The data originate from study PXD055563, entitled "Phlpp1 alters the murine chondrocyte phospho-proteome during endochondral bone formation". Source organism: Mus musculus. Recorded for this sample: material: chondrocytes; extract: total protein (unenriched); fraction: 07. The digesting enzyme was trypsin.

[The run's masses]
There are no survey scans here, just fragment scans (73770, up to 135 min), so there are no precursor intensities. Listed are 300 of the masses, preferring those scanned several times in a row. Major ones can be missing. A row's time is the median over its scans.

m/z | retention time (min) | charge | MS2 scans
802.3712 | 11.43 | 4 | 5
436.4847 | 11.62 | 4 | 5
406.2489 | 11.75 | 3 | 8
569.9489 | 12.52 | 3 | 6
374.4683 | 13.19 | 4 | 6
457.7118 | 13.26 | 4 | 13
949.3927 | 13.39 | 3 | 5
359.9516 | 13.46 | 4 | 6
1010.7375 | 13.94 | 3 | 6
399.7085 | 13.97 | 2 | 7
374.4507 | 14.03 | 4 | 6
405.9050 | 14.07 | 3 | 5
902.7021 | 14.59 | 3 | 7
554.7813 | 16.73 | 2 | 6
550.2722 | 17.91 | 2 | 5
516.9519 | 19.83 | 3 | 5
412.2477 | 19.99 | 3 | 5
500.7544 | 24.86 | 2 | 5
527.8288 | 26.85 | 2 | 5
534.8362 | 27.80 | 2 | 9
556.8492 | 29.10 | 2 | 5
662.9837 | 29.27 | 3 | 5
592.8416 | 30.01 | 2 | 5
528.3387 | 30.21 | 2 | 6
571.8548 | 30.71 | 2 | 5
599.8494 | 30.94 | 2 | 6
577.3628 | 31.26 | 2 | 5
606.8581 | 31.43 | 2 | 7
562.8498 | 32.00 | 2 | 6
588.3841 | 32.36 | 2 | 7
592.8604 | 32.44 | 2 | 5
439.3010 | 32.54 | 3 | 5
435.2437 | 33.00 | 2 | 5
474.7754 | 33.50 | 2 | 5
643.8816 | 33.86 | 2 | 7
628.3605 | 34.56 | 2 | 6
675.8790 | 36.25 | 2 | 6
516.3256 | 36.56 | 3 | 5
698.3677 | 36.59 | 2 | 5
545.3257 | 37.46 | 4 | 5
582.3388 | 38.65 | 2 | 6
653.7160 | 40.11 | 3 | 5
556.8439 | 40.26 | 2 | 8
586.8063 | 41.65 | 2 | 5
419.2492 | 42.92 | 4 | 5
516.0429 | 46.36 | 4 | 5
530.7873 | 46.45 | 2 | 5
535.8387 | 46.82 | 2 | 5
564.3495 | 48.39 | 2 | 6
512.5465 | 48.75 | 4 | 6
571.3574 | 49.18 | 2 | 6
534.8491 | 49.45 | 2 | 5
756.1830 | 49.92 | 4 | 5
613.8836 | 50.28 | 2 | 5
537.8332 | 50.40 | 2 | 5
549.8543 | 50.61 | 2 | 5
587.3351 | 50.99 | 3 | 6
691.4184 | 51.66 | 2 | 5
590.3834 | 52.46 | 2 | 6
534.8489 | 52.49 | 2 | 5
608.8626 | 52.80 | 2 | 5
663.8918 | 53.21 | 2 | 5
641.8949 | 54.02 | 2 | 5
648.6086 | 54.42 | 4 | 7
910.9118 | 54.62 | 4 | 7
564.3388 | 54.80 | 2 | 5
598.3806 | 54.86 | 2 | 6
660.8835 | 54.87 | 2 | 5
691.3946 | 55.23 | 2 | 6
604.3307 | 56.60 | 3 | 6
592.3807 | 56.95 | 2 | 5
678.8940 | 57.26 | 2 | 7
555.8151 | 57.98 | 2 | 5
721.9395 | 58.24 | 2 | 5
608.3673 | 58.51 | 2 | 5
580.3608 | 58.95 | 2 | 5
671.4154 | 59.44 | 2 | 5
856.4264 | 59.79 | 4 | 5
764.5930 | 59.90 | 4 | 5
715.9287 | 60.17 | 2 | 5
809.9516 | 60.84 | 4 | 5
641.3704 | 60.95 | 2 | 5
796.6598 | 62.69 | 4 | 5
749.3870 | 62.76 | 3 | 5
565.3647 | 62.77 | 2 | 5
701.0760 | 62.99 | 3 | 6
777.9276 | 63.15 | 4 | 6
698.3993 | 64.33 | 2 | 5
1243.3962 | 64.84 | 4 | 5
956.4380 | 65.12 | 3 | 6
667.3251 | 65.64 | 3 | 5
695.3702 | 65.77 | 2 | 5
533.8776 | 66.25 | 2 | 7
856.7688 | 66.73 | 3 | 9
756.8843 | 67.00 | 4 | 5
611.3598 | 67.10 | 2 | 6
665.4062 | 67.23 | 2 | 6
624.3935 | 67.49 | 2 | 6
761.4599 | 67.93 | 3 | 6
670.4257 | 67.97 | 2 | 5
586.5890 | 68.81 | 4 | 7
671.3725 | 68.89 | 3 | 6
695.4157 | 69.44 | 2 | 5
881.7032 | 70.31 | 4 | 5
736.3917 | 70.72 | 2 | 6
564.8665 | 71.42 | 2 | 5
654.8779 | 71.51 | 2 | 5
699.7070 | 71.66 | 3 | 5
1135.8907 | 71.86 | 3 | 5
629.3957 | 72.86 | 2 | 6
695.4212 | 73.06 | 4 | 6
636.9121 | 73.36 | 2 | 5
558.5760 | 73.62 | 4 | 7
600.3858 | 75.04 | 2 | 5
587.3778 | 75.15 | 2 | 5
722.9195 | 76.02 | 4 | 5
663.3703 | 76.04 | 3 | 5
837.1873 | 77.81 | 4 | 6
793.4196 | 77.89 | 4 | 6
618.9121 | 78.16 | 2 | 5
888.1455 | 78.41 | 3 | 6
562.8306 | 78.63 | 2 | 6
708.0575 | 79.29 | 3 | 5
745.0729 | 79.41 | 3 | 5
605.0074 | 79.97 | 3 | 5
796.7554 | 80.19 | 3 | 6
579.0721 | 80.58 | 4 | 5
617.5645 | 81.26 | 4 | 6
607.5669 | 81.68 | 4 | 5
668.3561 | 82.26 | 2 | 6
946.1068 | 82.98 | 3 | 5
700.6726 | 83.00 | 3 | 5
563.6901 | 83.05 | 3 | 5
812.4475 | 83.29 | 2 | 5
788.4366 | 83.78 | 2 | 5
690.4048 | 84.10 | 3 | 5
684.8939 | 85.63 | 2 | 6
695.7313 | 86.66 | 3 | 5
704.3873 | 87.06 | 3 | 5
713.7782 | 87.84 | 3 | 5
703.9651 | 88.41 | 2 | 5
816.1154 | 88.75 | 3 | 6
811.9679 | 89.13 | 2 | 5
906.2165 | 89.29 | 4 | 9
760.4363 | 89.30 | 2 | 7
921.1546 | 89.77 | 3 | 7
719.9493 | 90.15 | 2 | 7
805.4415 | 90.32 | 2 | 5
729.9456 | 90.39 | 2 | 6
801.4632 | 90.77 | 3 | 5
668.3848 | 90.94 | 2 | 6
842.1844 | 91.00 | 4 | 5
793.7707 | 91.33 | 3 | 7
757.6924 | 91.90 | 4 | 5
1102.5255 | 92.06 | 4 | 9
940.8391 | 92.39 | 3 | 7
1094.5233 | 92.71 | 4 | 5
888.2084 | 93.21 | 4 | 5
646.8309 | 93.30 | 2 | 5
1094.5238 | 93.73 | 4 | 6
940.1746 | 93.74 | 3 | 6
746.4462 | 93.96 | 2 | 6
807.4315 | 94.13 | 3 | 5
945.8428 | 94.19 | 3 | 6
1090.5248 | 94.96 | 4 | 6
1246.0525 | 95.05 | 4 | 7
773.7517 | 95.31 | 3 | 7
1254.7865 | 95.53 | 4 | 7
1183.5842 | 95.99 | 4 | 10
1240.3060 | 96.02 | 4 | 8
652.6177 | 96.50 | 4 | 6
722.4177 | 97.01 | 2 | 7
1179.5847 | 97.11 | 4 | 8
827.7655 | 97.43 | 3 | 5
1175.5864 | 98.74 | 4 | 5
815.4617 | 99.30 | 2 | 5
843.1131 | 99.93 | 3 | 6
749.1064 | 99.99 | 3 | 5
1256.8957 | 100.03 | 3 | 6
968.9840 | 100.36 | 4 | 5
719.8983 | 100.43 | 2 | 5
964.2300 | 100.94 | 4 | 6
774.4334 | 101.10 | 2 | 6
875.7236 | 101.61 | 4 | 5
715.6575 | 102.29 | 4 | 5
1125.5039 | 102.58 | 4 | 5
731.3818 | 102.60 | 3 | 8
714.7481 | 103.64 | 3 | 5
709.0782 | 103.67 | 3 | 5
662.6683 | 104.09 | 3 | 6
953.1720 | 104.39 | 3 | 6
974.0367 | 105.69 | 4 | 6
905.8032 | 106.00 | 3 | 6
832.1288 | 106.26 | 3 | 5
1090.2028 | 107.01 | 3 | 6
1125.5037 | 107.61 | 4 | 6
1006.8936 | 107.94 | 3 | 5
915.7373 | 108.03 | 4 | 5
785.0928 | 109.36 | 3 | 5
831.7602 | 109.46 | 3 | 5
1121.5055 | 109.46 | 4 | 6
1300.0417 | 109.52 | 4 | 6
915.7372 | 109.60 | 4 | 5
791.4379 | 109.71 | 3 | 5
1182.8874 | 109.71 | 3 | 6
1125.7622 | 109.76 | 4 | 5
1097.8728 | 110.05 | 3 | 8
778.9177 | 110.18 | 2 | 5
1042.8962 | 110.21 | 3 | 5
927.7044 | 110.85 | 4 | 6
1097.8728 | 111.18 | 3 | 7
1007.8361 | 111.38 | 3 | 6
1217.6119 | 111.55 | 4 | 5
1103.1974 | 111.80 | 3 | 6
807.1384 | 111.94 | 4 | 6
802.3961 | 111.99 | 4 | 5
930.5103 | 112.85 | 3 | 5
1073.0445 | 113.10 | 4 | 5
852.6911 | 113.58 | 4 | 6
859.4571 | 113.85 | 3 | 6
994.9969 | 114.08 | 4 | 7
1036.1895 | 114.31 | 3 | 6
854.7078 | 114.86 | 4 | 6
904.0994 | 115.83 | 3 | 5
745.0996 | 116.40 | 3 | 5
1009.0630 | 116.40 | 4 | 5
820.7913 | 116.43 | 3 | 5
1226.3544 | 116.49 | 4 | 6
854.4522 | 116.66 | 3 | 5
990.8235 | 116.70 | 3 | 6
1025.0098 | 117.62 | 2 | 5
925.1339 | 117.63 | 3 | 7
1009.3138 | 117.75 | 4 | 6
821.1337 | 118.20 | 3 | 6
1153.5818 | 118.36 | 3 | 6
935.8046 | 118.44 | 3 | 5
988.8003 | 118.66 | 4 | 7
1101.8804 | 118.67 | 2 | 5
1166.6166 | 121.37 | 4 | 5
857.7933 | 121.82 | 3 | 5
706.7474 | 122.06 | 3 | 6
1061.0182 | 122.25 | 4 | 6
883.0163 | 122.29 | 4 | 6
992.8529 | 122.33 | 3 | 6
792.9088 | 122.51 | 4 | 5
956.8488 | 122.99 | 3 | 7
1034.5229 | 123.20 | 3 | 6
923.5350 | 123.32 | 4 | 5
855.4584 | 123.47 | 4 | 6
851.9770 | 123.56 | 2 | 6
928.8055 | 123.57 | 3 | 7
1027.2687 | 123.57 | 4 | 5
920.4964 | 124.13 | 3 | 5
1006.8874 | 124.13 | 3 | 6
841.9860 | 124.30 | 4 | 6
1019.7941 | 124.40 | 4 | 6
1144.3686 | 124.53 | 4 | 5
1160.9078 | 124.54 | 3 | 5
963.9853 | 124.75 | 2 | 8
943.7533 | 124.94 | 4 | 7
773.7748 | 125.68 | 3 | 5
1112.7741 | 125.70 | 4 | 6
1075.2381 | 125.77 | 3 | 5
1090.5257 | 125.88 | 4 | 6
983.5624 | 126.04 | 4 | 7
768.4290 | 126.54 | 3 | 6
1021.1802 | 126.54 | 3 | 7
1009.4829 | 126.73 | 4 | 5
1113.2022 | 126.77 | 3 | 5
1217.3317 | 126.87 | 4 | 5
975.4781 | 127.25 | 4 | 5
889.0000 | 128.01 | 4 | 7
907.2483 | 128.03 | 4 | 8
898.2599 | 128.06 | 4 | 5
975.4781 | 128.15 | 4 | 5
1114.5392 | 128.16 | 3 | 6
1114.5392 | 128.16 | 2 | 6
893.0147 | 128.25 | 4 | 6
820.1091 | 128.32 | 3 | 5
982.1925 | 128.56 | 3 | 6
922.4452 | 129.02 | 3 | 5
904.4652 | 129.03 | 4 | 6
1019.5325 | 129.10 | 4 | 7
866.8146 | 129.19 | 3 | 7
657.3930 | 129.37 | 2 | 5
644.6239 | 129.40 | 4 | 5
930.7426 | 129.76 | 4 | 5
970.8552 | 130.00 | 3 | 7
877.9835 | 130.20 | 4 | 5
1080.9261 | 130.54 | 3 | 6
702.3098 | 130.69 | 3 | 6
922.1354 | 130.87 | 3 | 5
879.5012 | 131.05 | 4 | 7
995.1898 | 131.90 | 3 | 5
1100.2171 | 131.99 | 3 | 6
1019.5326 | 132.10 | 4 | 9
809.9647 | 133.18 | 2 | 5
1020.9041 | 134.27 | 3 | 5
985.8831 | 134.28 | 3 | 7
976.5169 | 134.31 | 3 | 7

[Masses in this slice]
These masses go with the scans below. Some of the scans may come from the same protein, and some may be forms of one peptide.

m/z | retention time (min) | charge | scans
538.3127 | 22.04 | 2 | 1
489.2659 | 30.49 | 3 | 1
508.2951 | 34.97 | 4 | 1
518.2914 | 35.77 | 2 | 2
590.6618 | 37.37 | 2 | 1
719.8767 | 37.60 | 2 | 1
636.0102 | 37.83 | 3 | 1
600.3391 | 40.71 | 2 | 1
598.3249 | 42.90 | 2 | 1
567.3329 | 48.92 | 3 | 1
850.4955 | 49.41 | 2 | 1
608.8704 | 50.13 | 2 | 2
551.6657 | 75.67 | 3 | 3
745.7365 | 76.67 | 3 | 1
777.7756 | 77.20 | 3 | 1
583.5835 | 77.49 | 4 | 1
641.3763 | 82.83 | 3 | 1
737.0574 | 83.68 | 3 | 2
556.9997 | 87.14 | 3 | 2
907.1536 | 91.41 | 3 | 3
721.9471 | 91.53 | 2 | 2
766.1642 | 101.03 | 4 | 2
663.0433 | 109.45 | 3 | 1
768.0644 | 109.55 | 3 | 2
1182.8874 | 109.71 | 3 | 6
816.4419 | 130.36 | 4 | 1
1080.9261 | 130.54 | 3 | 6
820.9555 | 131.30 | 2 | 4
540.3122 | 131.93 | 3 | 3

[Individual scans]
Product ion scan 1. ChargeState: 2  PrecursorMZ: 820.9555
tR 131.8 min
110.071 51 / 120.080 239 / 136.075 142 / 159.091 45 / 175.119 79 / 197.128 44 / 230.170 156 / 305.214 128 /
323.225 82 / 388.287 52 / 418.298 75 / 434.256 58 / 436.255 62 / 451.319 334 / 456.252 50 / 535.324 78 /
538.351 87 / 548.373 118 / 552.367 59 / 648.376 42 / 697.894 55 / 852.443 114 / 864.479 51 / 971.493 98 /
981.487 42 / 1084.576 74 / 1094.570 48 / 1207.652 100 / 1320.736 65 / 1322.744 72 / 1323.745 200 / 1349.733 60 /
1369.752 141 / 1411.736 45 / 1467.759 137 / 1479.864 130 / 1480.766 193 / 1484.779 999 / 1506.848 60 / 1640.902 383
Putative peptide: [+304.2071]-ELIEIISGAAALD, carrying a sodium ion in place of a proton (+21.982 Da) at an undetermined site, probability 40% or [+304.2071]-ELNEERDK[+304.2071], probability 10% or none of these, probability 50%
The fragments do not clearly separate these candidates.
From: ATP synthase F(1) complex subunit gamma, mitochondrial (Atp5f1c, Q91VR2), if the peptide is right
Interpreted peaks, taking the likeliest candidate: 305.214 [tag ion], 434.256 [b1], 981.487 [y10], 1094.570 [y11], 1207.652 [y12], 1323.745 [b10], 1640.902 [precursor]

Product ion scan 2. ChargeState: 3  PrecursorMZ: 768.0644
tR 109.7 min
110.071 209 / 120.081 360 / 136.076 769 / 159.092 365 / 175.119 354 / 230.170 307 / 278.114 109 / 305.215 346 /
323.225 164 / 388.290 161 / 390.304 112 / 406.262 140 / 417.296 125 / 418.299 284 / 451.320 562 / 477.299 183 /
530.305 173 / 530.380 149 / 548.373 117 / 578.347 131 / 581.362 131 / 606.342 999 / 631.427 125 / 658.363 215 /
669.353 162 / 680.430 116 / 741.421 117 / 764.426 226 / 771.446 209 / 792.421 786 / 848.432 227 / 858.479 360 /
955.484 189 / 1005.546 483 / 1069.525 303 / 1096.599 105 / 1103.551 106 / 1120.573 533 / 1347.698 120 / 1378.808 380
Putative peptide: [+304.2071]-TAEWYNIDFSLQNQLR, probability 99%
From: Protein flightless-1 homolog (Flii, Q9JJ28)
Interpreted peaks: 120.081 [F immonium], 136.076 [Y immonium], 159.092 [W immonium], 175.119 [y1], 278.114 [int(YN)], 305.215 [tag ion], 406.262 [b1], 477.299 [b2], 530.305 [y4], 578.347 [a3], 606.342 [b3], 658.363 [y5], 764.426 [a4], 771.446 [y6], 792.421 [b4], 858.479 [y7], 955.484 [b5], 1005.546 [y8], 1069.525 [b6], 1103.551 [y9-NH3], 1120.573 [y9], 1347.698 [y11]

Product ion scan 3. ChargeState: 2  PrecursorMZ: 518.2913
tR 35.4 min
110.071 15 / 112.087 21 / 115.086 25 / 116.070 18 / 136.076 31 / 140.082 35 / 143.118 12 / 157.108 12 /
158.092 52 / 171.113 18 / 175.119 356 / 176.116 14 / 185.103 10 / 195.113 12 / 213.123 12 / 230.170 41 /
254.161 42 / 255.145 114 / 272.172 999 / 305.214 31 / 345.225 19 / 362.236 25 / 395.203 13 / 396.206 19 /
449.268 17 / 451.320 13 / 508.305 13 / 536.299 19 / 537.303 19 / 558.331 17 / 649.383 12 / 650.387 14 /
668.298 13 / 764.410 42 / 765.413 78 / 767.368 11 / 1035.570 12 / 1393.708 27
Putative peptide: [+304.2071]-GSSLDPR, probability 99%
From: Protein flightless-1 homolog (Flii, Q9JJ28)
Interpreted peaks: 112.087 [R-NH3 immonium], 157.108 [y1-H2O], 158.092 [y1-NH3], 175.119 [y1], 254.161 [y2-H2O], 255.145 [y2-NH3], 272.172 [y2], 305.214 [tag ion], 362.236 [b1], 449.268 [b2], 508.305 [a3], 536.299 [b3], 649.383 [b4], 764.410 [b5], 1035.570 [precursor]

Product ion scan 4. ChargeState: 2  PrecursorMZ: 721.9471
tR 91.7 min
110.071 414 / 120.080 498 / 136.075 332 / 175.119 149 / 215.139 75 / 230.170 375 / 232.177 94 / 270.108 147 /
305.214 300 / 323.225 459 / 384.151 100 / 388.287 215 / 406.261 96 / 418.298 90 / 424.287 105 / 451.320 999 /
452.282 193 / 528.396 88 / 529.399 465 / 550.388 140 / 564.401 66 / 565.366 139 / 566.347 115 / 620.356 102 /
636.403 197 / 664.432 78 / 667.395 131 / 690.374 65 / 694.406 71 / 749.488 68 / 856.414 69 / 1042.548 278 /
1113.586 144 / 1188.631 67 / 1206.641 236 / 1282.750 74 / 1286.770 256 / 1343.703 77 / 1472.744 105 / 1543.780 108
Putative peptide: [+304.2071]-FLALQDK[+304.2071], probability 99%
From: E3 SUMO-protein ligase NSE2 (Nsmce2, Q91VT1)
Interpreted peaks: 120.080 [F immonium], 305.214 [tag ion], 424.287 [a1], 451.320 [y1], 452.282 [b1], 565.366 [b2], 566.347 [y2], 636.403 [b3], 694.406 [y3], 749.488 [b4]

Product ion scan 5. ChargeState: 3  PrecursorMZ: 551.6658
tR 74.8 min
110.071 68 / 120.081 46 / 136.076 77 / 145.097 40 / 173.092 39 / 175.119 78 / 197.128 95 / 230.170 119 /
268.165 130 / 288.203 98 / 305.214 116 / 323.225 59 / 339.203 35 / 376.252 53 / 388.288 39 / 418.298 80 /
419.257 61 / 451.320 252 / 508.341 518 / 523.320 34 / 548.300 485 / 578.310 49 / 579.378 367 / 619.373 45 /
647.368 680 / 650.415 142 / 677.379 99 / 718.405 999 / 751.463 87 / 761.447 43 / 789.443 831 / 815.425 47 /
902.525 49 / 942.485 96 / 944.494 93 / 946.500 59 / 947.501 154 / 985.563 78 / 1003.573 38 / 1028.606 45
Putative peptide: [+304.2071]-NEVAALTAAGK[+304.2071], probability 99%
From: ATP synthase F(1) complex subunit gamma, mitochondrial (Atp5f1c, Q91VR2)
Interpreted peaks: 145.097 [int(TA-CO)], 173.092 [int(TA)], 305.214 [tag ion], 419.257 [b1], 451.320 [y1], 508.341 [y2], 548.300 [b2], 579.378 [y3], 619.373 [a3], 647.368 [b3], 650.415 [y4], 718.405 [b4], 751.463 [y5], 761.447 [a5], 789.443 [b5], 902.525 [b6], 985.563 [b7-H2O], 1003.573 [b7]

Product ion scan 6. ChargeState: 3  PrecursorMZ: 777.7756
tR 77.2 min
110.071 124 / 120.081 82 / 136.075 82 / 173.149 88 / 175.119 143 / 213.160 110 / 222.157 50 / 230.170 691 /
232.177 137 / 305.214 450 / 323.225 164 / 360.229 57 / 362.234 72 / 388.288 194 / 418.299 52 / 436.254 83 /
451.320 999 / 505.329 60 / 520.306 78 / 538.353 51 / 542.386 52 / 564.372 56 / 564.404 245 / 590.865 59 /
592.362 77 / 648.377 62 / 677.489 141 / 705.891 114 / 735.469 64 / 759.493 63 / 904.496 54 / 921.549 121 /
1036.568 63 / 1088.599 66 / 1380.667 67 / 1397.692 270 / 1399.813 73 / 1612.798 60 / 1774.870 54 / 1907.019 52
Putative peptide: [+304.2071]-GGTLK[+304.2071]DDDWGNIK[+304.2071], probability 99%
From: Ubiquitin carboxyl-terminal hydrolase 14 (Usp14, Q9JMA1)
Interpreted peaks: 305.214 [tag ion], 362.234 [b1], 451.320 [y1], 520.306 [b3], 564.404 [y2], 590.865 [b6^2+], 648.377 [b7^2+], 705.891 [b8^2+], 735.469 [y4], 921.549 [y5], 1036.568 [y6]

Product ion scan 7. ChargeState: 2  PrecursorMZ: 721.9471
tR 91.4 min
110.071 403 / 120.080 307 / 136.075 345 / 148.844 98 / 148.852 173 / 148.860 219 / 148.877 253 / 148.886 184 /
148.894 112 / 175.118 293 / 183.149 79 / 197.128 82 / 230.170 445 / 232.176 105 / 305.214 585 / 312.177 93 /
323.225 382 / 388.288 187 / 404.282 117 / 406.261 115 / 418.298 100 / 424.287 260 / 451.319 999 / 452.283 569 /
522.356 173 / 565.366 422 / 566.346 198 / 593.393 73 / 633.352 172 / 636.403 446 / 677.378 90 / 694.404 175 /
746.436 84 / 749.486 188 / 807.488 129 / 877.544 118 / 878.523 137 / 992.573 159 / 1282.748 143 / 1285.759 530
The same precursor as scan 4 and at about the same time. The peaks in common include scan 4's b1, b2, b3, b4, y1, y2 and y3.
Putative peptide: [+304.2071]-FLALQDK[+304.2071], probability 99%
From: E3 SUMO-protein ligase NSE2 (Nsmce2, Q91VT1)
Interpreted peaks: 120.080 [F immonium], 305.214 [tag ion], 424.287 [a1], 451.319 [y1], 452.283 [b1], 565.366 [b2], 566.346 [y2], 636.403 [b3], 677.378 [y3-NH3], 694.404 [y3], 749.486 [b4], 807.488 [y4], 877.544 [b5], 878.523 [y5], 992.573 [b6]

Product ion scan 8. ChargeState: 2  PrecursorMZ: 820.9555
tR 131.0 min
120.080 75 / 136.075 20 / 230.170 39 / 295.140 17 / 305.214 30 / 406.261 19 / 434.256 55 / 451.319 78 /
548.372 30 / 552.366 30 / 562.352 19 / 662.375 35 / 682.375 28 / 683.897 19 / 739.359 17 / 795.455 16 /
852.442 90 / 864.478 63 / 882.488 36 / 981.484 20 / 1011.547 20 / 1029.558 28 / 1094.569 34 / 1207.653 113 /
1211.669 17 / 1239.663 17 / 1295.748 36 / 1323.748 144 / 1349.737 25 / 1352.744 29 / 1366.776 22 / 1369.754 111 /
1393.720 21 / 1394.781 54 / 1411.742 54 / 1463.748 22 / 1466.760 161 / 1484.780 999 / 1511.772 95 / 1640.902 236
Putative peptide: unassigned

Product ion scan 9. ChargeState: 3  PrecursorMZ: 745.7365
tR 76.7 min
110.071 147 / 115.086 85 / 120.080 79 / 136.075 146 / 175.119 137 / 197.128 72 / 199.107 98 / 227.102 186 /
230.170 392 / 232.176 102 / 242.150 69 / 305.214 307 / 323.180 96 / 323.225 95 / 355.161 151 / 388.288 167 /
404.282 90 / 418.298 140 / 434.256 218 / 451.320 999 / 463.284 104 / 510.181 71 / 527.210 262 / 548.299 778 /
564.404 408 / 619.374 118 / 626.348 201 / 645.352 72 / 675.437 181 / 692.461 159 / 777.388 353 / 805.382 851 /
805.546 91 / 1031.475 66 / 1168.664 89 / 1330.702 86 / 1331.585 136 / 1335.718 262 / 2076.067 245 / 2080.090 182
Putative peptide: [+304.2071]-ENPC[+57.0215]PEQGDVIQIK[+304.2071], probability 99%
From: Negative elongation factor A (Nelfa, Q8BG30)
Interpreted peaks: 199.107 [int(PE-CO)], 227.102 [int(PE)], 242.150 [int(IQ)], 305.214 [tag ion], 355.161 [int(PEQ)], 434.256 [b1], 451.320 [y1], 527.210 [int(PEQGD)], 548.299 [b2], 564.404 [y2], 645.352 [b3], 675.437 [y3-NH3], 692.461 [y3], 777.388 [a4], 805.382 [b4], 805.546 [y4], 1031.475 [b6], 1331.585 [b9]

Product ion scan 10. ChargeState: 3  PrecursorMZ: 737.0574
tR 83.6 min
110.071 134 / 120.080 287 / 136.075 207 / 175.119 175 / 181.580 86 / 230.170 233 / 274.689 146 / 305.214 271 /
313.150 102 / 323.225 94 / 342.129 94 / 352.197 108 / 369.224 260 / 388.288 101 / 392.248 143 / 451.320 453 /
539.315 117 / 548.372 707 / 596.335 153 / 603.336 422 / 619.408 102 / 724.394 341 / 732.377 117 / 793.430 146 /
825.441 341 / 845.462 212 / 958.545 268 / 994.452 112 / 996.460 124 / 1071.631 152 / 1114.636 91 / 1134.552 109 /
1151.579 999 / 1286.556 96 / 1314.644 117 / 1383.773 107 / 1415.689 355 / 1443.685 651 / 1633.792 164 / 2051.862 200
Putative peptide: [+304.2071]-RWYPEDYEFAPK[+304.2071], probability 99%
From: Oligoribonuclease, mitochondrial (Rexo2, Q9D8S4)
Interpreted peaks: 120.080 [F immonium], 136.075 [Y immonium], 274.689 [y2^2+], 305.214 [tag ion], 342.129 [int(PED)], 451.320 [y1], 548.372 [y2], 619.408 [y3], 793.430 [b3-NH3], 1134.552 [b6-NH3], 1151.579 [b6], 1314.644 [b7], 1415.689 [a8], 1443.685 [b8]

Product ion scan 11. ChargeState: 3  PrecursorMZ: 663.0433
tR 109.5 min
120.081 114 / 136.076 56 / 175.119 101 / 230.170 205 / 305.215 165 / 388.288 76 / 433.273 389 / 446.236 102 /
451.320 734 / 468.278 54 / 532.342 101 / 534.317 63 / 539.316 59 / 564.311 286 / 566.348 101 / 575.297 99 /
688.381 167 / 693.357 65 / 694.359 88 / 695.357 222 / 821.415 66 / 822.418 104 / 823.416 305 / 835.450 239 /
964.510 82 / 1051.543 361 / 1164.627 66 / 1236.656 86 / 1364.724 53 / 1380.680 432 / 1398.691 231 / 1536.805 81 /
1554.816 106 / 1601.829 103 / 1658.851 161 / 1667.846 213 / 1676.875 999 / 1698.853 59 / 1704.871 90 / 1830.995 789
Putative peptide: [+304.2071]-YAVLYQPLFDK[+304.2071] plus a sodium ion in place of a proton (+21.982 Da), site not determined, probability 20% or [+304.2071]-QLQRGSSTSTADK[+304.2071], probability 10% or none of these, probability 70%
The fragments do not clearly separate these candidates.
From: Nucleosome assembly protein 1-like 1 (Nap1l1, P28656), if the peptide is right
Interpreted peaks, taking the likeliest candidate: 120.081 [F immonium], 136.076 [Y immonium], 305.215 [tag ion], 451.320 [y1], 468.278 [b1], 539.316 [b2], 1236.656 [y7], 1536.805 [b10]

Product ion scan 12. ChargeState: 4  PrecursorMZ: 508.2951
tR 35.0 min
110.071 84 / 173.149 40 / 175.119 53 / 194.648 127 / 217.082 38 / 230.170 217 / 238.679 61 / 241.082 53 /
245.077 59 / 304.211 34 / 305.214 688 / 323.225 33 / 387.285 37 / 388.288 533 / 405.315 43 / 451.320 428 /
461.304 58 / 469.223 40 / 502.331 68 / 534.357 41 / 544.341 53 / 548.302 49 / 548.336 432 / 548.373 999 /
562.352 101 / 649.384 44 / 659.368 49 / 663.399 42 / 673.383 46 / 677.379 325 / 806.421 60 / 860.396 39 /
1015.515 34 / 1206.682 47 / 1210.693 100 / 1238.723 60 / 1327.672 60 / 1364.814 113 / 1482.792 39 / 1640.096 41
Putative peptide: K[+304.2071]DEEK[+304.2071]EDPK[+304.2071], probability 85% or [+304.2071]-KDEEK[+304.2071]EDPK[+304.2071], probability 10%
The doubt is over which residue is modified.
From: Nucleosome assembly protein 1-like 1 (Nap1l1, P28656)
Interpreted peaks, taking the likeliest candidate: 217.082 [int(DE-CO)], 245.077 [int(DE)], 305.214 [tag ion], 405.315 [a1], 451.320 [y1], 534.357 [int(EK[+304.2071]-CO)], 544.341 [int(EK[+304.2071]-H2O)], 548.336 [b2], 548.373 [y2], 562.352 [int(EK[+304.2071])], 649.384 [a3], 659.368 [b3-H2O], 663.399 [y3], 677.379 [b3], 806.421 [b4], 1238.723 [b5], 1482.792 [b7]

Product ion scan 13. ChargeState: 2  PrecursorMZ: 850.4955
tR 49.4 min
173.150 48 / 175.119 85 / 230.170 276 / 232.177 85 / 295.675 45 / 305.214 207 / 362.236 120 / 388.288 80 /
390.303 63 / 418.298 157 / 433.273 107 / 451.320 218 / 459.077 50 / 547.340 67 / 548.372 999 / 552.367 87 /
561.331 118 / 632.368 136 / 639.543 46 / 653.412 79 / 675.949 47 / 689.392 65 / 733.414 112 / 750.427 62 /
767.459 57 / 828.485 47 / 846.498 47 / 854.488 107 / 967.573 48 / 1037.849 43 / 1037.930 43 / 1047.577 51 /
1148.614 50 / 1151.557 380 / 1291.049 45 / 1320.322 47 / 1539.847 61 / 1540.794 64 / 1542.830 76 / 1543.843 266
Putative peptide: [+304.2071]-GAQATLSNTTK[+304.2071], probability 99%
From: Protein flightless-1 homolog (Flii, Q9JJ28)
Interpreted peaks: 305.214 [tag ion], 362.236 [b1], 433.273 [b2], 451.320 [y1], 552.367 [y2], 561.331 [b3], 632.368 [b4], 653.412 [y3], 733.414 [b5], 750.427 [y4-NH3], 767.459 [y4], 828.485 [b6-H2O], 846.498 [b6], 854.488 [y5], 967.573 [y6], 1047.577 [b8], 1148.614 [b9]

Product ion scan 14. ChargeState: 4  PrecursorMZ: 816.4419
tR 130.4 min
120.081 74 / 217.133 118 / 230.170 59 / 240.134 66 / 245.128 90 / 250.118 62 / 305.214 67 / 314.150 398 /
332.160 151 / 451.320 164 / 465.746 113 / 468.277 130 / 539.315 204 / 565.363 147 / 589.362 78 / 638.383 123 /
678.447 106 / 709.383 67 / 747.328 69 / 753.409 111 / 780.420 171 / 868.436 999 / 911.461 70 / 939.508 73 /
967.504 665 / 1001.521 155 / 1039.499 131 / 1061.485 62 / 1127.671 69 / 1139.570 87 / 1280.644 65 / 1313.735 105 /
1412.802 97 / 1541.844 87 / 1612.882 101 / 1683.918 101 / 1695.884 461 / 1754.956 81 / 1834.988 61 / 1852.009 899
Putative peptide: [+304.2071]-YAVDDVPFSIPAAAEVADLSNIINK[+304.2071] plus a sodium ion in place of a proton (+21.982 Da), site not determined, probability 90%
From: Ribosome biogenesis protein WDR12 (Wdr12, Q9JJA4)
Interpreted peaks: 120.081 [F immonium], 217.133 [int(PF-CO)], 240.134 [int(PAA)], 245.128 [int(PF)], 305.214 [tag ion], 314.150 [int(PFS-H2O)], 332.160 [int(PFS)], 451.320 [y1], 468.277 [b1], 539.315 [b2], 565.363 [y2], 638.383 [b3], 678.447 [y3], 753.409 [b4], 868.436 [b5], 939.508 [a6], 967.504 [b6], 1280.644 [b9-H2O], 1313.735 [y9], 1412.802 [y10], 1541.844 [y11], 1612.882 [y12], 1683.918 [y13], 1754.956 [y14], 1834.988 [y15-NH3], 1852.009 [y15]

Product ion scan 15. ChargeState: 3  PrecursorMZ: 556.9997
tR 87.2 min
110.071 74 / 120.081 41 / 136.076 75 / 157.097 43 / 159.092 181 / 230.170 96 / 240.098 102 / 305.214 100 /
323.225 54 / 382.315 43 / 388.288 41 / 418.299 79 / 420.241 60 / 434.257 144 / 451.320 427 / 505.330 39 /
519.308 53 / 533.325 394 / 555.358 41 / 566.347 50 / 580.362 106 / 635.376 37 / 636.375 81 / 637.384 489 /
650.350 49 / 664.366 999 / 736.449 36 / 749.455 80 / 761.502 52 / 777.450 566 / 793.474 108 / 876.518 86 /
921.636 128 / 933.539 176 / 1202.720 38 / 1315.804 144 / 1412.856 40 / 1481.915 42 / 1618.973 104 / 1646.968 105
Putative peptide: [+304.2071]-EVMIVGVGEK[+304.2071], probability 99%
From: ATP synthase F(1) complex subunit gamma, mitochondrial (Atp5f1c, Q91VR2)
Interpreted peaks: 157.097 [int(VG)], 305.214 [tag ion], 434.257 [b1], 451.320 [y1], 505.330 [a2], 533.325 [b2], 580.362 [y2], 636.375 [a3], 637.384 [y3], 664.366 [b3], 736.449 [y4], 749.455 [a4], 777.450 [b4], 793.474 [y5], 876.518 [b5], 933.539 [b6]

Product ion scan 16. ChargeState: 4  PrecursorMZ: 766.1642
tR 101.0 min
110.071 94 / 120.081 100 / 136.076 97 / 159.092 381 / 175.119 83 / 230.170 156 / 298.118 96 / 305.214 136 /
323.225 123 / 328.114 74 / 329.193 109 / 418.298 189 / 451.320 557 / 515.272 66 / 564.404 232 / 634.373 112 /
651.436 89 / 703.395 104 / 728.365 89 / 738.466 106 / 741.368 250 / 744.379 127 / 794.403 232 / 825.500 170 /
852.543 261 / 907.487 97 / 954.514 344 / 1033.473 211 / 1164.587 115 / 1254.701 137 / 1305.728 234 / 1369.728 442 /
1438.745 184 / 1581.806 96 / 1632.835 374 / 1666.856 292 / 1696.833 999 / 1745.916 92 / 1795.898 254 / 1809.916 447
Putative peptide: [+304.2071]-K[+304.2071]DPTGM[+15.9949]DPDDIWQLSSSLK[+304.2071], probability 99%
From: Signal peptidase complex subunit 2 (Spcs2, Q9CYN2)
Interpreted peaks: 159.092 [W immonium], 305.214 [tag ion], 328.114 [int(DPD)], 451.320 [y1], 564.404 [y2], 651.436 [y3], 738.466 [y4], 825.500 [y5], 852.543 [b2], 1254.701 [b6], 1305.728 [b7-CH4SO], 1369.728 [b7], 1581.806 [b9], 1632.835 [b10-CH4SO], 1696.833 [b10], 1745.916 [b11-CH4SO], 1809.916 [b11]
Probable co-eluting peptide: [+304.2071]-LSEC[+57.0215]LQEVYEPEWPGR/3 at m/z 766.05, with 175.119 [y1], 329.193 [y3], 515.272 [y4], 634.373 [b3], 741.368 [y6], 794.403 [b4], 907.487 [b5], 1033.473 [y8], 1164.587 [b7]

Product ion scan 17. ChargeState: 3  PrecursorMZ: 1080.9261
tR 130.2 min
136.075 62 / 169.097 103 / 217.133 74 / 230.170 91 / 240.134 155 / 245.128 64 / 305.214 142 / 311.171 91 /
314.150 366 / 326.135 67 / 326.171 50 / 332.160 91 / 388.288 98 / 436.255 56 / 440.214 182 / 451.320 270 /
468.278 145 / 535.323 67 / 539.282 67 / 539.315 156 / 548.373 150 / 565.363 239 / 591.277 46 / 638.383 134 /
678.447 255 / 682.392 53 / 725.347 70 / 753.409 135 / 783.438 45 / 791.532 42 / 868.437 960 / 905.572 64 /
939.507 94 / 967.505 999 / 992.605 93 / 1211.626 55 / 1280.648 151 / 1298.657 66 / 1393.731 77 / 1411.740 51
Compared with scan 14, this peptide measures about 21.98 Da lighter. The peaks in common include that scan's b2, b3, b4, b5, b6, y1, y2 and y3.
Putative peptide: [+304.2071]-YAVDDVPFSIPAAAEVADLSNIINK[+304.2071], probability 99%
From: Ribosome biogenesis protein WDR12 (Wdr12, Q9JJA4)
Interpreted peaks: 136.075 [Y immonium], 169.097 [int(PA)], 217.133 [int(PF-CO)], 240.134 [int(PAA)], 245.128 [int(PF)], 305.214 [tag ion], 311.171 [int(PAAA)], 314.150 [int(PFS-H2O)], 332.160 [int(PFS)], 440.214 [int(PAAAE)], 451.320 [y1], 468.278 [b1], 539.282 [int(PAAAEV)], 539.315 [b2], 565.363 [y2], 638.383 [b3], 678.447 [y3], 753.409 [b4], 791.532 [y4], 868.437 [b5], 905.572 [y5], 939.507 [a6], 967.505 [b6], 992.605 [y6], 1211.626 [b8], 1280.648 [b9-H2O], 1298.657 [b9], 1393.731 [b10-H2O], 1411.740 [b10]

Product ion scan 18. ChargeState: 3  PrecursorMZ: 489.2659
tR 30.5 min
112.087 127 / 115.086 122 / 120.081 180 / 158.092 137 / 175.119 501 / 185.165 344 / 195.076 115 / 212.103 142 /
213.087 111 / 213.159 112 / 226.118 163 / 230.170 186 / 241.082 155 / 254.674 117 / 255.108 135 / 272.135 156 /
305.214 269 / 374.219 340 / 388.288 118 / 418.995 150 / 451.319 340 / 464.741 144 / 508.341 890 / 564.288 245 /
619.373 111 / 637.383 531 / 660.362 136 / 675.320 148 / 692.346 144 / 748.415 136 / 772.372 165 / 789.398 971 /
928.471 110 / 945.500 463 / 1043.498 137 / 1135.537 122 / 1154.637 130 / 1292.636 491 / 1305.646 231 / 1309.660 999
Putative peptide: [+304.2071]-TDRPQFQNR, probability 99%
From: Heterogeneous nuclear ribonucleoprotein U-like protein 1 (Hnrnpul1, Q8VDM6)
Interpreted peaks: 112.087 [R-NH3 immonium], 120.081 [F immonium], 158.092 [y1-NH3], 175.119 [y1], 272.135 [y2-NH3], 305.214 [tag ion], 464.741 [y7-NH3^2+], 564.288 [y4], 660.362 [b3-NH3], 675.320 [y5-NH3], 692.346 [y5], 772.372 [y6-NH3], 789.398 [y6], 928.471 [y7-NH3], 945.500 [y7], 1043.498 [y8-NH3]

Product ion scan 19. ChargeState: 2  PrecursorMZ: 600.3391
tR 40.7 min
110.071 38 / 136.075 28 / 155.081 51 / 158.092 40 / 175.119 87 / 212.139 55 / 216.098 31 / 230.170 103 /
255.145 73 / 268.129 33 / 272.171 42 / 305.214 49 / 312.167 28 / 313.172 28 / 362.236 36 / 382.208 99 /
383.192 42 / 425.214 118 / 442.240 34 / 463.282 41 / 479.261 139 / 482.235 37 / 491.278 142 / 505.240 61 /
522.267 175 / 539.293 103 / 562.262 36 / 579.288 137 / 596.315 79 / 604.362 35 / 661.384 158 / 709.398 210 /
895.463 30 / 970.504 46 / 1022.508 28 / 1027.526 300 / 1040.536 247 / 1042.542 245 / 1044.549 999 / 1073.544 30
Putative peptide: [+304.2071]-GEIGPP[+15.9949]GPR, probability 75% or none of these, probability 25%
From: Collagen alpha-1(V) chain (Col5a1, O88207), if the peptide is right
Interpreted peaks: 158.092 [y1-NH3], 175.119 [y1], 255.145 [y2-NH3], 268.129 [int(GPP[+15.9949])], 272.171 [y2], 305.214 [tag ion], 312.167 [y3-NH3], 362.236 [b1], 425.214 [y4-NH3], 442.240 [y4], 463.282 [a2], 491.278 [b2], 522.267 [y5-NH3], 539.293 [y5], 579.288 [y6-NH3], 596.315 [y6], 604.362 [b3], 661.384 [b4], 709.398 [y7]

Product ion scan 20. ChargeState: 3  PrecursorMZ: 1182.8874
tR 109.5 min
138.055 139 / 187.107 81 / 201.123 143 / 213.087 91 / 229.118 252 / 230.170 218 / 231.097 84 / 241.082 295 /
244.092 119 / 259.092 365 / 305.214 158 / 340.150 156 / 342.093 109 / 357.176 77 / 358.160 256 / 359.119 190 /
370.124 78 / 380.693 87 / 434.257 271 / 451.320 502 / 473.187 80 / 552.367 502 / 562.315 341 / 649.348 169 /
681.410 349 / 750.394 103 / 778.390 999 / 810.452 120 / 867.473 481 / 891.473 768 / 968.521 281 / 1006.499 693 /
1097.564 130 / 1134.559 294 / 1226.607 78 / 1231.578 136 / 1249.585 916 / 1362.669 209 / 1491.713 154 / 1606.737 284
Putative peptide: [+304.2071]-EQSELDQDLEDVEEVEEEETGEETK[+304.2071], probability 99%
From: Nucleosome assembly protein 1-like 1 (Nap1l1, P28656)
Interpreted peaks: 201.123 [int(LD-CO)], 213.087 [int(ET-H2O)], 229.118 [int(LD)], 231.097 [int(ET)], 241.082 [int(EE-H2O)], 244.092 [int(DQ)], 259.092 [int(EE)], 305.214 [tag ion], 340.150 [int(ELD-H2O)], 357.176 [int(LDQ)], 358.160 [int(ELD)], 359.119 [int(DQD)], 434.257 [b1], 451.320 [y1], 473.187 [int(DLED)], 552.367 [y2], 562.315 [b2], 649.348 [b3], 681.410 [y3], 750.394 [a4], 778.390 [b4], 810.452 [y4], 867.473 [y5], 891.473 [b5], 968.521 [y6], 1006.499 [b6], 1097.564 [y7], 1134.559 [b7], 1226.607 [y8], 1231.578 [b8-H2O], 1249.585 [b8], 1362.669 [b9], 1491.713 [b10], 1606.737 [b11]

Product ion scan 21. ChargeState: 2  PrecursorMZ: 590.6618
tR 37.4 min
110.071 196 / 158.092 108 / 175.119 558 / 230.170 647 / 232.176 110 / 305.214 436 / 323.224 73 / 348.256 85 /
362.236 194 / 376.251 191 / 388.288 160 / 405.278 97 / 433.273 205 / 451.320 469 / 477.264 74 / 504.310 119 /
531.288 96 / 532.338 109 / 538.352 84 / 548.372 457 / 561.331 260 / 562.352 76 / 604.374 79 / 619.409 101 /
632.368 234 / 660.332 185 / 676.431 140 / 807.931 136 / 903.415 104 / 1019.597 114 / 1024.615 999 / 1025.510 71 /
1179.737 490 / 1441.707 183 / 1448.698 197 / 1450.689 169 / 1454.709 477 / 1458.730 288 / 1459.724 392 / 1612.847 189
Putative peptide: no peptide assigned

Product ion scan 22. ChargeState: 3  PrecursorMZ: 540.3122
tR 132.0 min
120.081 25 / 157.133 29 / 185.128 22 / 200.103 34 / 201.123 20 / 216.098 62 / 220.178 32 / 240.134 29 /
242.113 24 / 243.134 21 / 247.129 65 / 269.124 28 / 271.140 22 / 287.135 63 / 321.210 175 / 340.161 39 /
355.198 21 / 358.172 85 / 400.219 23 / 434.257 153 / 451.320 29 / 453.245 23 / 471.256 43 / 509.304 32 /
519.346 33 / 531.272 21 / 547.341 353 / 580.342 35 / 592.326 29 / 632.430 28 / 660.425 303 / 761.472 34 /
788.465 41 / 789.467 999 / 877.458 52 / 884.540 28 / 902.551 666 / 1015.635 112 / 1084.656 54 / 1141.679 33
Putative peptide: [+304.2071]-ELIEIISGAAALD, probability 99%
From: ATP synthase F(1) complex subunit gamma, mitochondrial (Atp5f1c, Q91VR2)
Interpreted peaks: 157.133 [int(AL-CO)], 185.128 [int(AL)], 200.103 [int(GAA)], 201.123 [int(IS)], 216.098 [int(SGA)], 243.134 [int(IE)], 247.129 [y2], 271.140 [int(GAAA)], 287.135 [int(SGAA)], 434.257 [b1], 519.346 [a2], 547.341 [b2], 632.430 [a3], 660.425 [b3], 761.472 [a4], 789.467 [b4], 884.540 [b5-H2O], 902.551 [b5], 1015.635 [b6], 1084.656 [b7-H2O], 1141.679 [b8-H2O]

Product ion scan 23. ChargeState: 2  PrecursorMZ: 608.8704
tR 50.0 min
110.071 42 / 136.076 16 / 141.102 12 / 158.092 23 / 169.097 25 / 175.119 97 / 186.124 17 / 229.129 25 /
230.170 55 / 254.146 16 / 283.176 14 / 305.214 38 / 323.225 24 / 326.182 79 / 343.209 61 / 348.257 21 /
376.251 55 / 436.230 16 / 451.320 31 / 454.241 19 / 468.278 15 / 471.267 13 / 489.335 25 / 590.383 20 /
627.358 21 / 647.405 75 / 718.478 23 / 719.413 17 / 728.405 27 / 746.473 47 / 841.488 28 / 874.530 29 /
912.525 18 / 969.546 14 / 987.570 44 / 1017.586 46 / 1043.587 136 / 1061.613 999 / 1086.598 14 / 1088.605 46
Putative peptide: [+304.2071]-ALTGVQPAR, probability 99%
From: Ubiquitin carboxyl-terminal hydrolase 14 (Usp14, Q9JMA1)
Interpreted peaks: 158.092 [y1-NH3], 175.119 [y1], 229.129 [y2-NH3], 305.214 [tag ion], 326.182 [y3-NH3], 343.209 [y3], 348.257 [a1], 376.251 [b1], 454.241 [y4-NH3], 471.267 [y4], 489.335 [b2], 590.383 [b3], 627.358 [y6], 647.405 [b4], 718.478 [a5], 728.405 [y7], 746.473 [b5], 841.488 [y8], 874.530 [b6]

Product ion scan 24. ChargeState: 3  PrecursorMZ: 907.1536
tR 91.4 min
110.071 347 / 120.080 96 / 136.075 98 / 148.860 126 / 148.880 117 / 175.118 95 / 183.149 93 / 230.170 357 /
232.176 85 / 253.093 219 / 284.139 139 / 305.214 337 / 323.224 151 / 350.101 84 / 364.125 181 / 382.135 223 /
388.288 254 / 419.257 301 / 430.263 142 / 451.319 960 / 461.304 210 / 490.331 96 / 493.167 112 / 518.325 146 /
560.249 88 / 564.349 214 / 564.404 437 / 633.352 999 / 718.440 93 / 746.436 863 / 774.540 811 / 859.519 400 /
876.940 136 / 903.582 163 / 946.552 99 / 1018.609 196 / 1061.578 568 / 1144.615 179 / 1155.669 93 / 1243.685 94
Putative peptide: [+304.2071]-NVDLLSDM[+15.9949]VQEHDEPILK[+304.2071], probability 99%
From: Nucleosome assembly protein 1-like 1 (Nap1l1, P28656)
Interpreted peaks: 110.071 [H immonium], 253.093 [int(HD)], 305.214 [tag ion], 350.101 [int(SDM[+15.9949])], 364.125 [int(EHD-H2O)], 382.135 [int(EHD)], 419.257 [b1], 451.319 [y1], 490.331 [a2], 518.325 [b2], 564.404 [y2], 633.352 [b3], 718.440 [a4], 746.436 [b4], 774.540 [y4], 859.519 [b5], 903.582 [y5], 946.552 [b6], 1018.609 [y6], 1061.578 [b7], 1144.615 [b8-CH4SO], 1155.669 [y7], 1243.685 [b9-CH4SO]

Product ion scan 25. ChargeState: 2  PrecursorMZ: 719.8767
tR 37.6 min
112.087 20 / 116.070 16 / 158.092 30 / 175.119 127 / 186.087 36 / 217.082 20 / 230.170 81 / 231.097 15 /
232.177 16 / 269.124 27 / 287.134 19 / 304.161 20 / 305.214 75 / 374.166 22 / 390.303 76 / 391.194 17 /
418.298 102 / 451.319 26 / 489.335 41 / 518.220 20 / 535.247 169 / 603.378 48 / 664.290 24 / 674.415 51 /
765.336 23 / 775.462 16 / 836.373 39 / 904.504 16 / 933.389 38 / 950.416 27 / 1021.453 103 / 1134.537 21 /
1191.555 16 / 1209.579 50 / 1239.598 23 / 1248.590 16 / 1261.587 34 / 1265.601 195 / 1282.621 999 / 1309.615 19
Putative peptide: [+304.2071]-IANATEGSSER, probability 99%
From: Poly(rC)-binding protein 3 (Pcbp3, P57722)
Interpreted peaks: 112.087 [R-NH3 immonium], 158.092 [y1-NH3], 175.119 [y1], 287.134 [y2-NH3], 304.161 [y2], 305.214 [tag ion], 374.166 [y3-NH3], 390.303 [a1], 391.194 [y3], 418.298 [b1], 489.335 [b2], 518.220 [y5-NH3], 535.247 [y5], 603.378 [b3], 664.290 [y6], 674.415 [b4], 765.336 [y7], 775.462 [b5], 836.373 [y8], 904.504 [b6], 933.389 [y9-NH3], 950.416 [y9], 1021.453 [y10]

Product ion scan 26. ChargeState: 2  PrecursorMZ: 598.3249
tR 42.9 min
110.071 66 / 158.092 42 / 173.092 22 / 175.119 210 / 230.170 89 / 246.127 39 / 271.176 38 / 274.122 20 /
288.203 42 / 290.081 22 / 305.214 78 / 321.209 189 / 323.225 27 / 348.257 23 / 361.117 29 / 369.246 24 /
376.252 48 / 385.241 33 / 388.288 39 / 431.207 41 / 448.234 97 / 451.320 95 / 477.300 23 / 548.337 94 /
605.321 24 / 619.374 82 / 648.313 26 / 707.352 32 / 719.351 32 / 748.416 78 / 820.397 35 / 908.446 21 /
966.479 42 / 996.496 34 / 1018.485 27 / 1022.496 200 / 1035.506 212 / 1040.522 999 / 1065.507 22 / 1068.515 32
Putative peptide: [+304.2071]-ATAAEC[+57.0215]LR, probability 99%
From: SRSF protein kinase 1 (Srpk1, O70551)
Interpreted peaks: 158.092 [y1-NH3], 175.119 [y1], 271.176 [y2-NH3], 288.203 [y2], 305.214 [tag ion], 348.257 [a1], 361.117 [int(AEC[+57.0215])], 376.252 [b1], 431.207 [y3-NH3], 448.234 [y3], 477.300 [b2], 548.337 [b3], 619.374 [b4], 648.313 [y5], 719.351 [y6], 748.416 [b5], 820.397 [y7], 908.446 [b6]

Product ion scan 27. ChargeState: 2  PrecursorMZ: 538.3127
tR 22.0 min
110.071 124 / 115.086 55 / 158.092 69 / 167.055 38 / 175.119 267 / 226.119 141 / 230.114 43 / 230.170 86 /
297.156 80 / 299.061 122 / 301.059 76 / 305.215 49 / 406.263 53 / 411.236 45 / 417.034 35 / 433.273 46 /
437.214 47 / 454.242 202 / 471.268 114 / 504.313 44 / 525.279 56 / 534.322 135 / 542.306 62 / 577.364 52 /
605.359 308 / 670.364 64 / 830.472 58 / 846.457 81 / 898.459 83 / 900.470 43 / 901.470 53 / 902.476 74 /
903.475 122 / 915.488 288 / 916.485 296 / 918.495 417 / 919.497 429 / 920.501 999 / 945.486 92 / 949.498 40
Putative peptide: [+304.2071]-TQAPQAR, probability 99%
From: Pleckstrin homology domain-containing family H member 2 (Plekhh2, Q8C115)
Interpreted peaks: 158.092 [y1-NH3], 175.119 [y1], 297.156 [int(QAP)], 305.215 [tag ion], 406.263 [b1], 454.242 [y4-NH3], 471.268 [y4], 525.279 [y5-NH3], 534.322 [b2], 542.306 [y5], 577.364 [a3], 605.359 [b3], 670.364 [y6], 830.472 [b5]

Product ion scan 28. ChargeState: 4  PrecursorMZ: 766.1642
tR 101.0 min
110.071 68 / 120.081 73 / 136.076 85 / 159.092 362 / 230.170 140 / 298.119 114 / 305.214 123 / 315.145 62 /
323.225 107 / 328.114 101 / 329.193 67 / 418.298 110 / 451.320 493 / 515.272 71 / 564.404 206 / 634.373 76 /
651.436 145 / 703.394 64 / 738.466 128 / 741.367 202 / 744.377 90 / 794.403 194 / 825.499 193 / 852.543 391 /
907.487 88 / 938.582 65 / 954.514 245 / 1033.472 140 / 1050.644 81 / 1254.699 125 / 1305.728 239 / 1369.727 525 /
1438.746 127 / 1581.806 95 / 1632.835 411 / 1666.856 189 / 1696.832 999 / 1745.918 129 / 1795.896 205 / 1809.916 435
The same precursor as scan 16 and at about the same time. Recurring here: scan 16's b9, b10, b11, y1, y2, y3, y4 and y5.
Putative peptide: [+304.2071]-K[+304.2071]DPTGM[+15.9949]DPDDIWQLSSSLK[+304.2071], probability 99%
From: Signal peptidase complex subunit 2 (Spcs2, Q9CYN2)
Interpreted peaks: 159.092 [W immonium], 305.214 [tag ion], 315.145 [int(WQ)], 328.114 [int(DPD)], 451.320 [y1], 564.404 [y2], 651.436 [y3], 738.466 [y4], 825.499 [y5], 852.543 [b2], 938.582 [y6], 1050.644 [b4], 1254.699 [b6], 1305.728 [b7-CH4SO], 1369.727 [b7], 1581.806 [b9], 1632.835 [b10-CH4SO], 1696.832 [b10], 1745.918 [b11-CH4SO], 1809.916 [b11]
Probable co-eluting peptide: [+304.2071]-LSEC[+57.0215]LQEVYEPEWPGR/3 at m/z 766.05, with 329.193 [y3], 515.272 [y4], 634.373 [b3], 741.367 [y6], 794.403 [b4], 907.487 [b5], 1033.472 [y8]

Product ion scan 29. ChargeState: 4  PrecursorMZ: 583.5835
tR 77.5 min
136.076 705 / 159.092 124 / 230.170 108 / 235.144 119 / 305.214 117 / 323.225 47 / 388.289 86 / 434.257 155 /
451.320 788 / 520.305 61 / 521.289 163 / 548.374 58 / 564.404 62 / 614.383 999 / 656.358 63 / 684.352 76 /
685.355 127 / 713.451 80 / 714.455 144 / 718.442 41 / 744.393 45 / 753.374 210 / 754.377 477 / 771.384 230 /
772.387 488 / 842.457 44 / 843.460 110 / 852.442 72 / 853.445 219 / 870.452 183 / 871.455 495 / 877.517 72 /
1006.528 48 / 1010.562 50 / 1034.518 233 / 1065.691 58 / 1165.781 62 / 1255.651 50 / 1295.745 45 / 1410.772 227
The same neutral mass as scan 6, at another charge and at about the same time. Shared peaks include scan 6's b3, y1 and y2.
Putative peptide: [+304.2071]-GGTLK[+304.2071]DDDWGNIK[+304.2071], probability 99%
From: Ubiquitin carboxyl-terminal hydrolase 14 (Usp14, Q9JMA1)
Interpreted peaks: 159.092 [W immonium], 305.214 [tag ion], 451.320 [y1], 520.305 [b3], 564.404 [y2], 718.442 [y4-NH3], 1065.691 [b5], 1295.745 [b7], 1410.772 [b8]

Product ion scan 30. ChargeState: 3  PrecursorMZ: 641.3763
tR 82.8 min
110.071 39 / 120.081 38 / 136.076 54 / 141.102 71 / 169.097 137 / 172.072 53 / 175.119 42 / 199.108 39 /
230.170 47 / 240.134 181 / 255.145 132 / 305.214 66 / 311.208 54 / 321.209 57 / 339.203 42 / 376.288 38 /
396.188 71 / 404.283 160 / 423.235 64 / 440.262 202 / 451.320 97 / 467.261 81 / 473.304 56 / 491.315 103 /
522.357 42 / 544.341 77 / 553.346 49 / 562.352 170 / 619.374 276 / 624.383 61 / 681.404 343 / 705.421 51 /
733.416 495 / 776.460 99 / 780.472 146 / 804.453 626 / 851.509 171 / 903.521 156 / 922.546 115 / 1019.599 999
Putative peptide: [+304.2071]-VSAGNAVPAAVGAIPAPR, probability 99%
From: ADP-ribosylation factor-binding protein GGA2 (Gga2, Q6P5E6)
Interpreted peaks: 141.102 [int(PA-CO)], 169.097 [int(PA)], 172.072 [int(GN)], 175.119 [y1], 240.134 [int(PAA)], 255.145 [y2-NH3], 305.214 [tag ion], 339.203 [int(AVPA)], 376.288 [a1], 404.283 [b1], 423.235 [y4-NH3], 440.262 [y4], 467.261 [int(PAAVGA)], 473.304 [b2-H2O], 491.315 [b2], 544.341 [b3-H2O], 553.346 [y5], 562.352 [b3], 619.374 [b4], 624.383 [y6], 681.404 [y7], 705.421 [a5], 733.416 [b5], 776.460 [a6], 780.472 [y8], 804.453 [b6], 851.509 [y9], 903.521 [b7], 922.546 [y10], 1019.599 [y11]

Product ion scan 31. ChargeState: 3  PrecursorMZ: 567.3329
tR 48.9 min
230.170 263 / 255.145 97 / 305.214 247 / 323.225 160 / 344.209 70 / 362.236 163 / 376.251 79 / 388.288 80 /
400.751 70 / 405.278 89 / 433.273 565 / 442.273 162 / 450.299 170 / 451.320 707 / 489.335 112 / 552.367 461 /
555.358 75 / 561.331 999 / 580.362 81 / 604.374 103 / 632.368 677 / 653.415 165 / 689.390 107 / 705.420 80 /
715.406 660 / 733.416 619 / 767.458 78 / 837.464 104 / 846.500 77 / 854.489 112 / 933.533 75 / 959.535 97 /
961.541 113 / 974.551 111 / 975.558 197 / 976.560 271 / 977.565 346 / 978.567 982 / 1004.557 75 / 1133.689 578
Same neutral mass as scan 13, at another charge and at about the same time. The peaks in common include scan 13's b4, b5, b6, y1, y2, y3, y4 and y5.
Putative peptide: [+304.2071]-GAQATLSNTTK[+304.2071], probability 99%
From: Protein flightless-1 homolog (Flii, Q9JJ28)
Interpreted peaks: 305.214 [tag ion], 362.236 [b1], 405.278 [a2], 433.273 [b2], 451.320 [y1], 552.367 [y2], 561.331 [b3], 604.374 [a4], 632.368 [b4], 653.415 [y3], 705.420 [a5], 715.406 [b5-H2O], 733.416 [b5], 767.458 [y4], 837.464 [y5-NH3], 846.500 [b6], 854.489 [y5], 933.533 [b7]

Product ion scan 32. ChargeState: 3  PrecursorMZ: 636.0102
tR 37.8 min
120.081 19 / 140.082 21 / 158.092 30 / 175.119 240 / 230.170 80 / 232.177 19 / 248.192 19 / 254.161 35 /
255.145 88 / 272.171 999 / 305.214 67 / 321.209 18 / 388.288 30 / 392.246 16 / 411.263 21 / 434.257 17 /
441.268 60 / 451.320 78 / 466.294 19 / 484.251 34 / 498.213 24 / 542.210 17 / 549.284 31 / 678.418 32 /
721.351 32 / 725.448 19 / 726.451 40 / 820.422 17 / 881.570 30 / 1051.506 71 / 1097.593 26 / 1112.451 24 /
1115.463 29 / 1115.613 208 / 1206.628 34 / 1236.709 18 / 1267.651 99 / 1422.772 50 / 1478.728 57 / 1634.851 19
Putative peptide: [+304.2071]-SGK[+304.2071]PEEADPDPR, probability 99%
From: Replication termination factor 2 (Rtf2, Q99K95)
Interpreted peaks: 158.092 [y1-NH3], 175.119 [y1], 254.161 [y2-H2O], 255.145 [y2-NH3], 272.171 [y2], 305.214 [tag ion], 392.246 [b1], 484.251 [y4], 542.210 [int(PEEAD)], 881.570 [b3], 1236.709 [b6], 1422.772 [b8], 1634.851 [b10]

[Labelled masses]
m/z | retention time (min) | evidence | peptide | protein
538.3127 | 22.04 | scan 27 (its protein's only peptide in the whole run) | [+304.2071]-TQAPQAR | Plekhh2 (rests on one peptide)
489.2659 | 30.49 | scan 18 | [+304.2071]-TDRPQFQNR | Hnrnpul1
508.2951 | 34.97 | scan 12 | K[+304.2071]DEEK[+304.2071]EDPK[+304.2071] (site uncertain) | Nap1l1
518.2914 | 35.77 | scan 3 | [+304.2071]-GSSLDPR | Flii
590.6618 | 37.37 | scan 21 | unassigned | -
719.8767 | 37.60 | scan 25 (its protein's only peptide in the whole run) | [+304.2071]-IANATEGSSER | Pcbp3 (rests on one peptide)
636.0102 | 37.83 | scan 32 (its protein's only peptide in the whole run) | [+304.2071]-SGK[+304.2071]PEEADPDPR | Rtf2 (rests on one peptide)
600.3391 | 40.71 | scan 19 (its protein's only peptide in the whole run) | [+304.2071]-GEIGPP[+15.9949]GPR (uncertain) | Col5a1, if the peptide is right (rests on one peptide)
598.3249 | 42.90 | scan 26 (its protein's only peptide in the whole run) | [+304.2071]-ATAAEC[+57.0215]LR | Srpk1 (rests on one peptide)
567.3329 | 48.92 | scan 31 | [+304.2071]-GAQATLSNTTK[+304.2071] | Flii
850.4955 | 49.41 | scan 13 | [+304.2071]-GAQATLSNTTK[+304.2071] | Flii
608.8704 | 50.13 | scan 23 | [+304.2071]-ALTGVQPAR | Usp14
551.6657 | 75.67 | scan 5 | [+304.2071]-NEVAALTAAGK[+304.2071] | Atp5f1c
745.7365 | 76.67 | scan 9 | [+304.2071]-ENPC[+57.0215]PEQGDVIQIK[+304.2071] | Nelfa
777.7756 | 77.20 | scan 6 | [+304.2071]-GGTLK[+304.2071]DDDWGNIK[+304.2071] | Usp14
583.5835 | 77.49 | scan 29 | [+304.2071]-GGTLK[+304.2071]DDDWGNIK[+304.2071] | Usp14
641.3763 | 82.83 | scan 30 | [+304.2071]-VSAGNAVPAAVGAIPAPR | Gga2
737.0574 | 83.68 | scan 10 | [+304.2071]-RWYPEDYEFAPK[+304.2071] | Rexo2
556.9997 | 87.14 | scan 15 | [+304.2071]-EVMIVGVGEK[+304.2071] | Atp5f1c
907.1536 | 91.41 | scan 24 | [+304.2071]-NVDLLSDM[+15.9949]VQEHDEPILK[+304.2071] | Nap1l1
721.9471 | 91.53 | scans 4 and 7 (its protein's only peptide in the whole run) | [+304.2071]-FLALQDK[+304.2071] | Nsmce2 (rests on one peptide)
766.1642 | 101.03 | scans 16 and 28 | [+304.2071]-K[+304.2071]DPTGM[+15.9949]DPDDIWQLSSSLK[+304.2071] | Spcs2
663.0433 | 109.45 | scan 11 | [+304.2071]-YAVLYQPLFDK[+304.2071] plus a sodium ion in place of a proton (+21.982 Da), site not determined (only a guess) | Nap1l1, if the peptide is right
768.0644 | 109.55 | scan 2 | [+304.2071]-TAEWYNIDFSLQNQLR | Flii
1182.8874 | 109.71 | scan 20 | [+304.2071]-EQSELDQDLEDVEEVEEEETGEETK[+304.2071] | Nap1l1
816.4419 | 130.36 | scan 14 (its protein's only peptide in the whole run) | [+304.2071]-YAVDDVPFSIPAAAEVADLSNIINK[+304.2071] plus a sodium ion in place of a proton (+21.982 Da), site not determined | Wdr12 (rests on one peptide)
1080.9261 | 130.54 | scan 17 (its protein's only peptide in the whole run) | [+304.2071]-YAVDDVPFSIPAAAEVADLSNIINK[+304.2071] | Wdr12 (rests on one peptide)
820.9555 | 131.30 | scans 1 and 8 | [+304.2071]-ELIEIISGAAALD plus a sodium ion in place of a proton (+21.982 Da), site not determined (only a guess) | Atp5f1c, if the peptide is right
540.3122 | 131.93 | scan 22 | [+304.2071]-ELIEIISGAAALD | Atp5f1c

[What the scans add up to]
- Scans 2, 3, 13 and 31: 3 peptides of Protein flightless-1 homolog (Flii, Q9JJ28). These scans cover residues 386-401, 639-645 and 661-671 of its 1271 residues.
- Scans 5, 15 and 22: 3 peptides of ATP synthase F(1) complex subunit gamma, mitochondrial (Atp5f1c, Q91VR2). These scans cover residues 116-136 and 286-298 of its 298 residues. Scan 1 may belong here too.
- Scans 6, 23 and 29: 2 peptides of Ubiquitin carboxyl-terminal hydrolase 14 (Usp14, Q9JMA1). These scans cover residues 35-43 and 50-62 of its 493 residues.
- Scans 12, 20 and 24: 3 peptides of Nucleosome assembly protein 1-like 1 (Nap1l1, P28656). These scans cover residues 8-32, 157-165 and 177-194 of its 391 residues. Scan 11 may belong here too.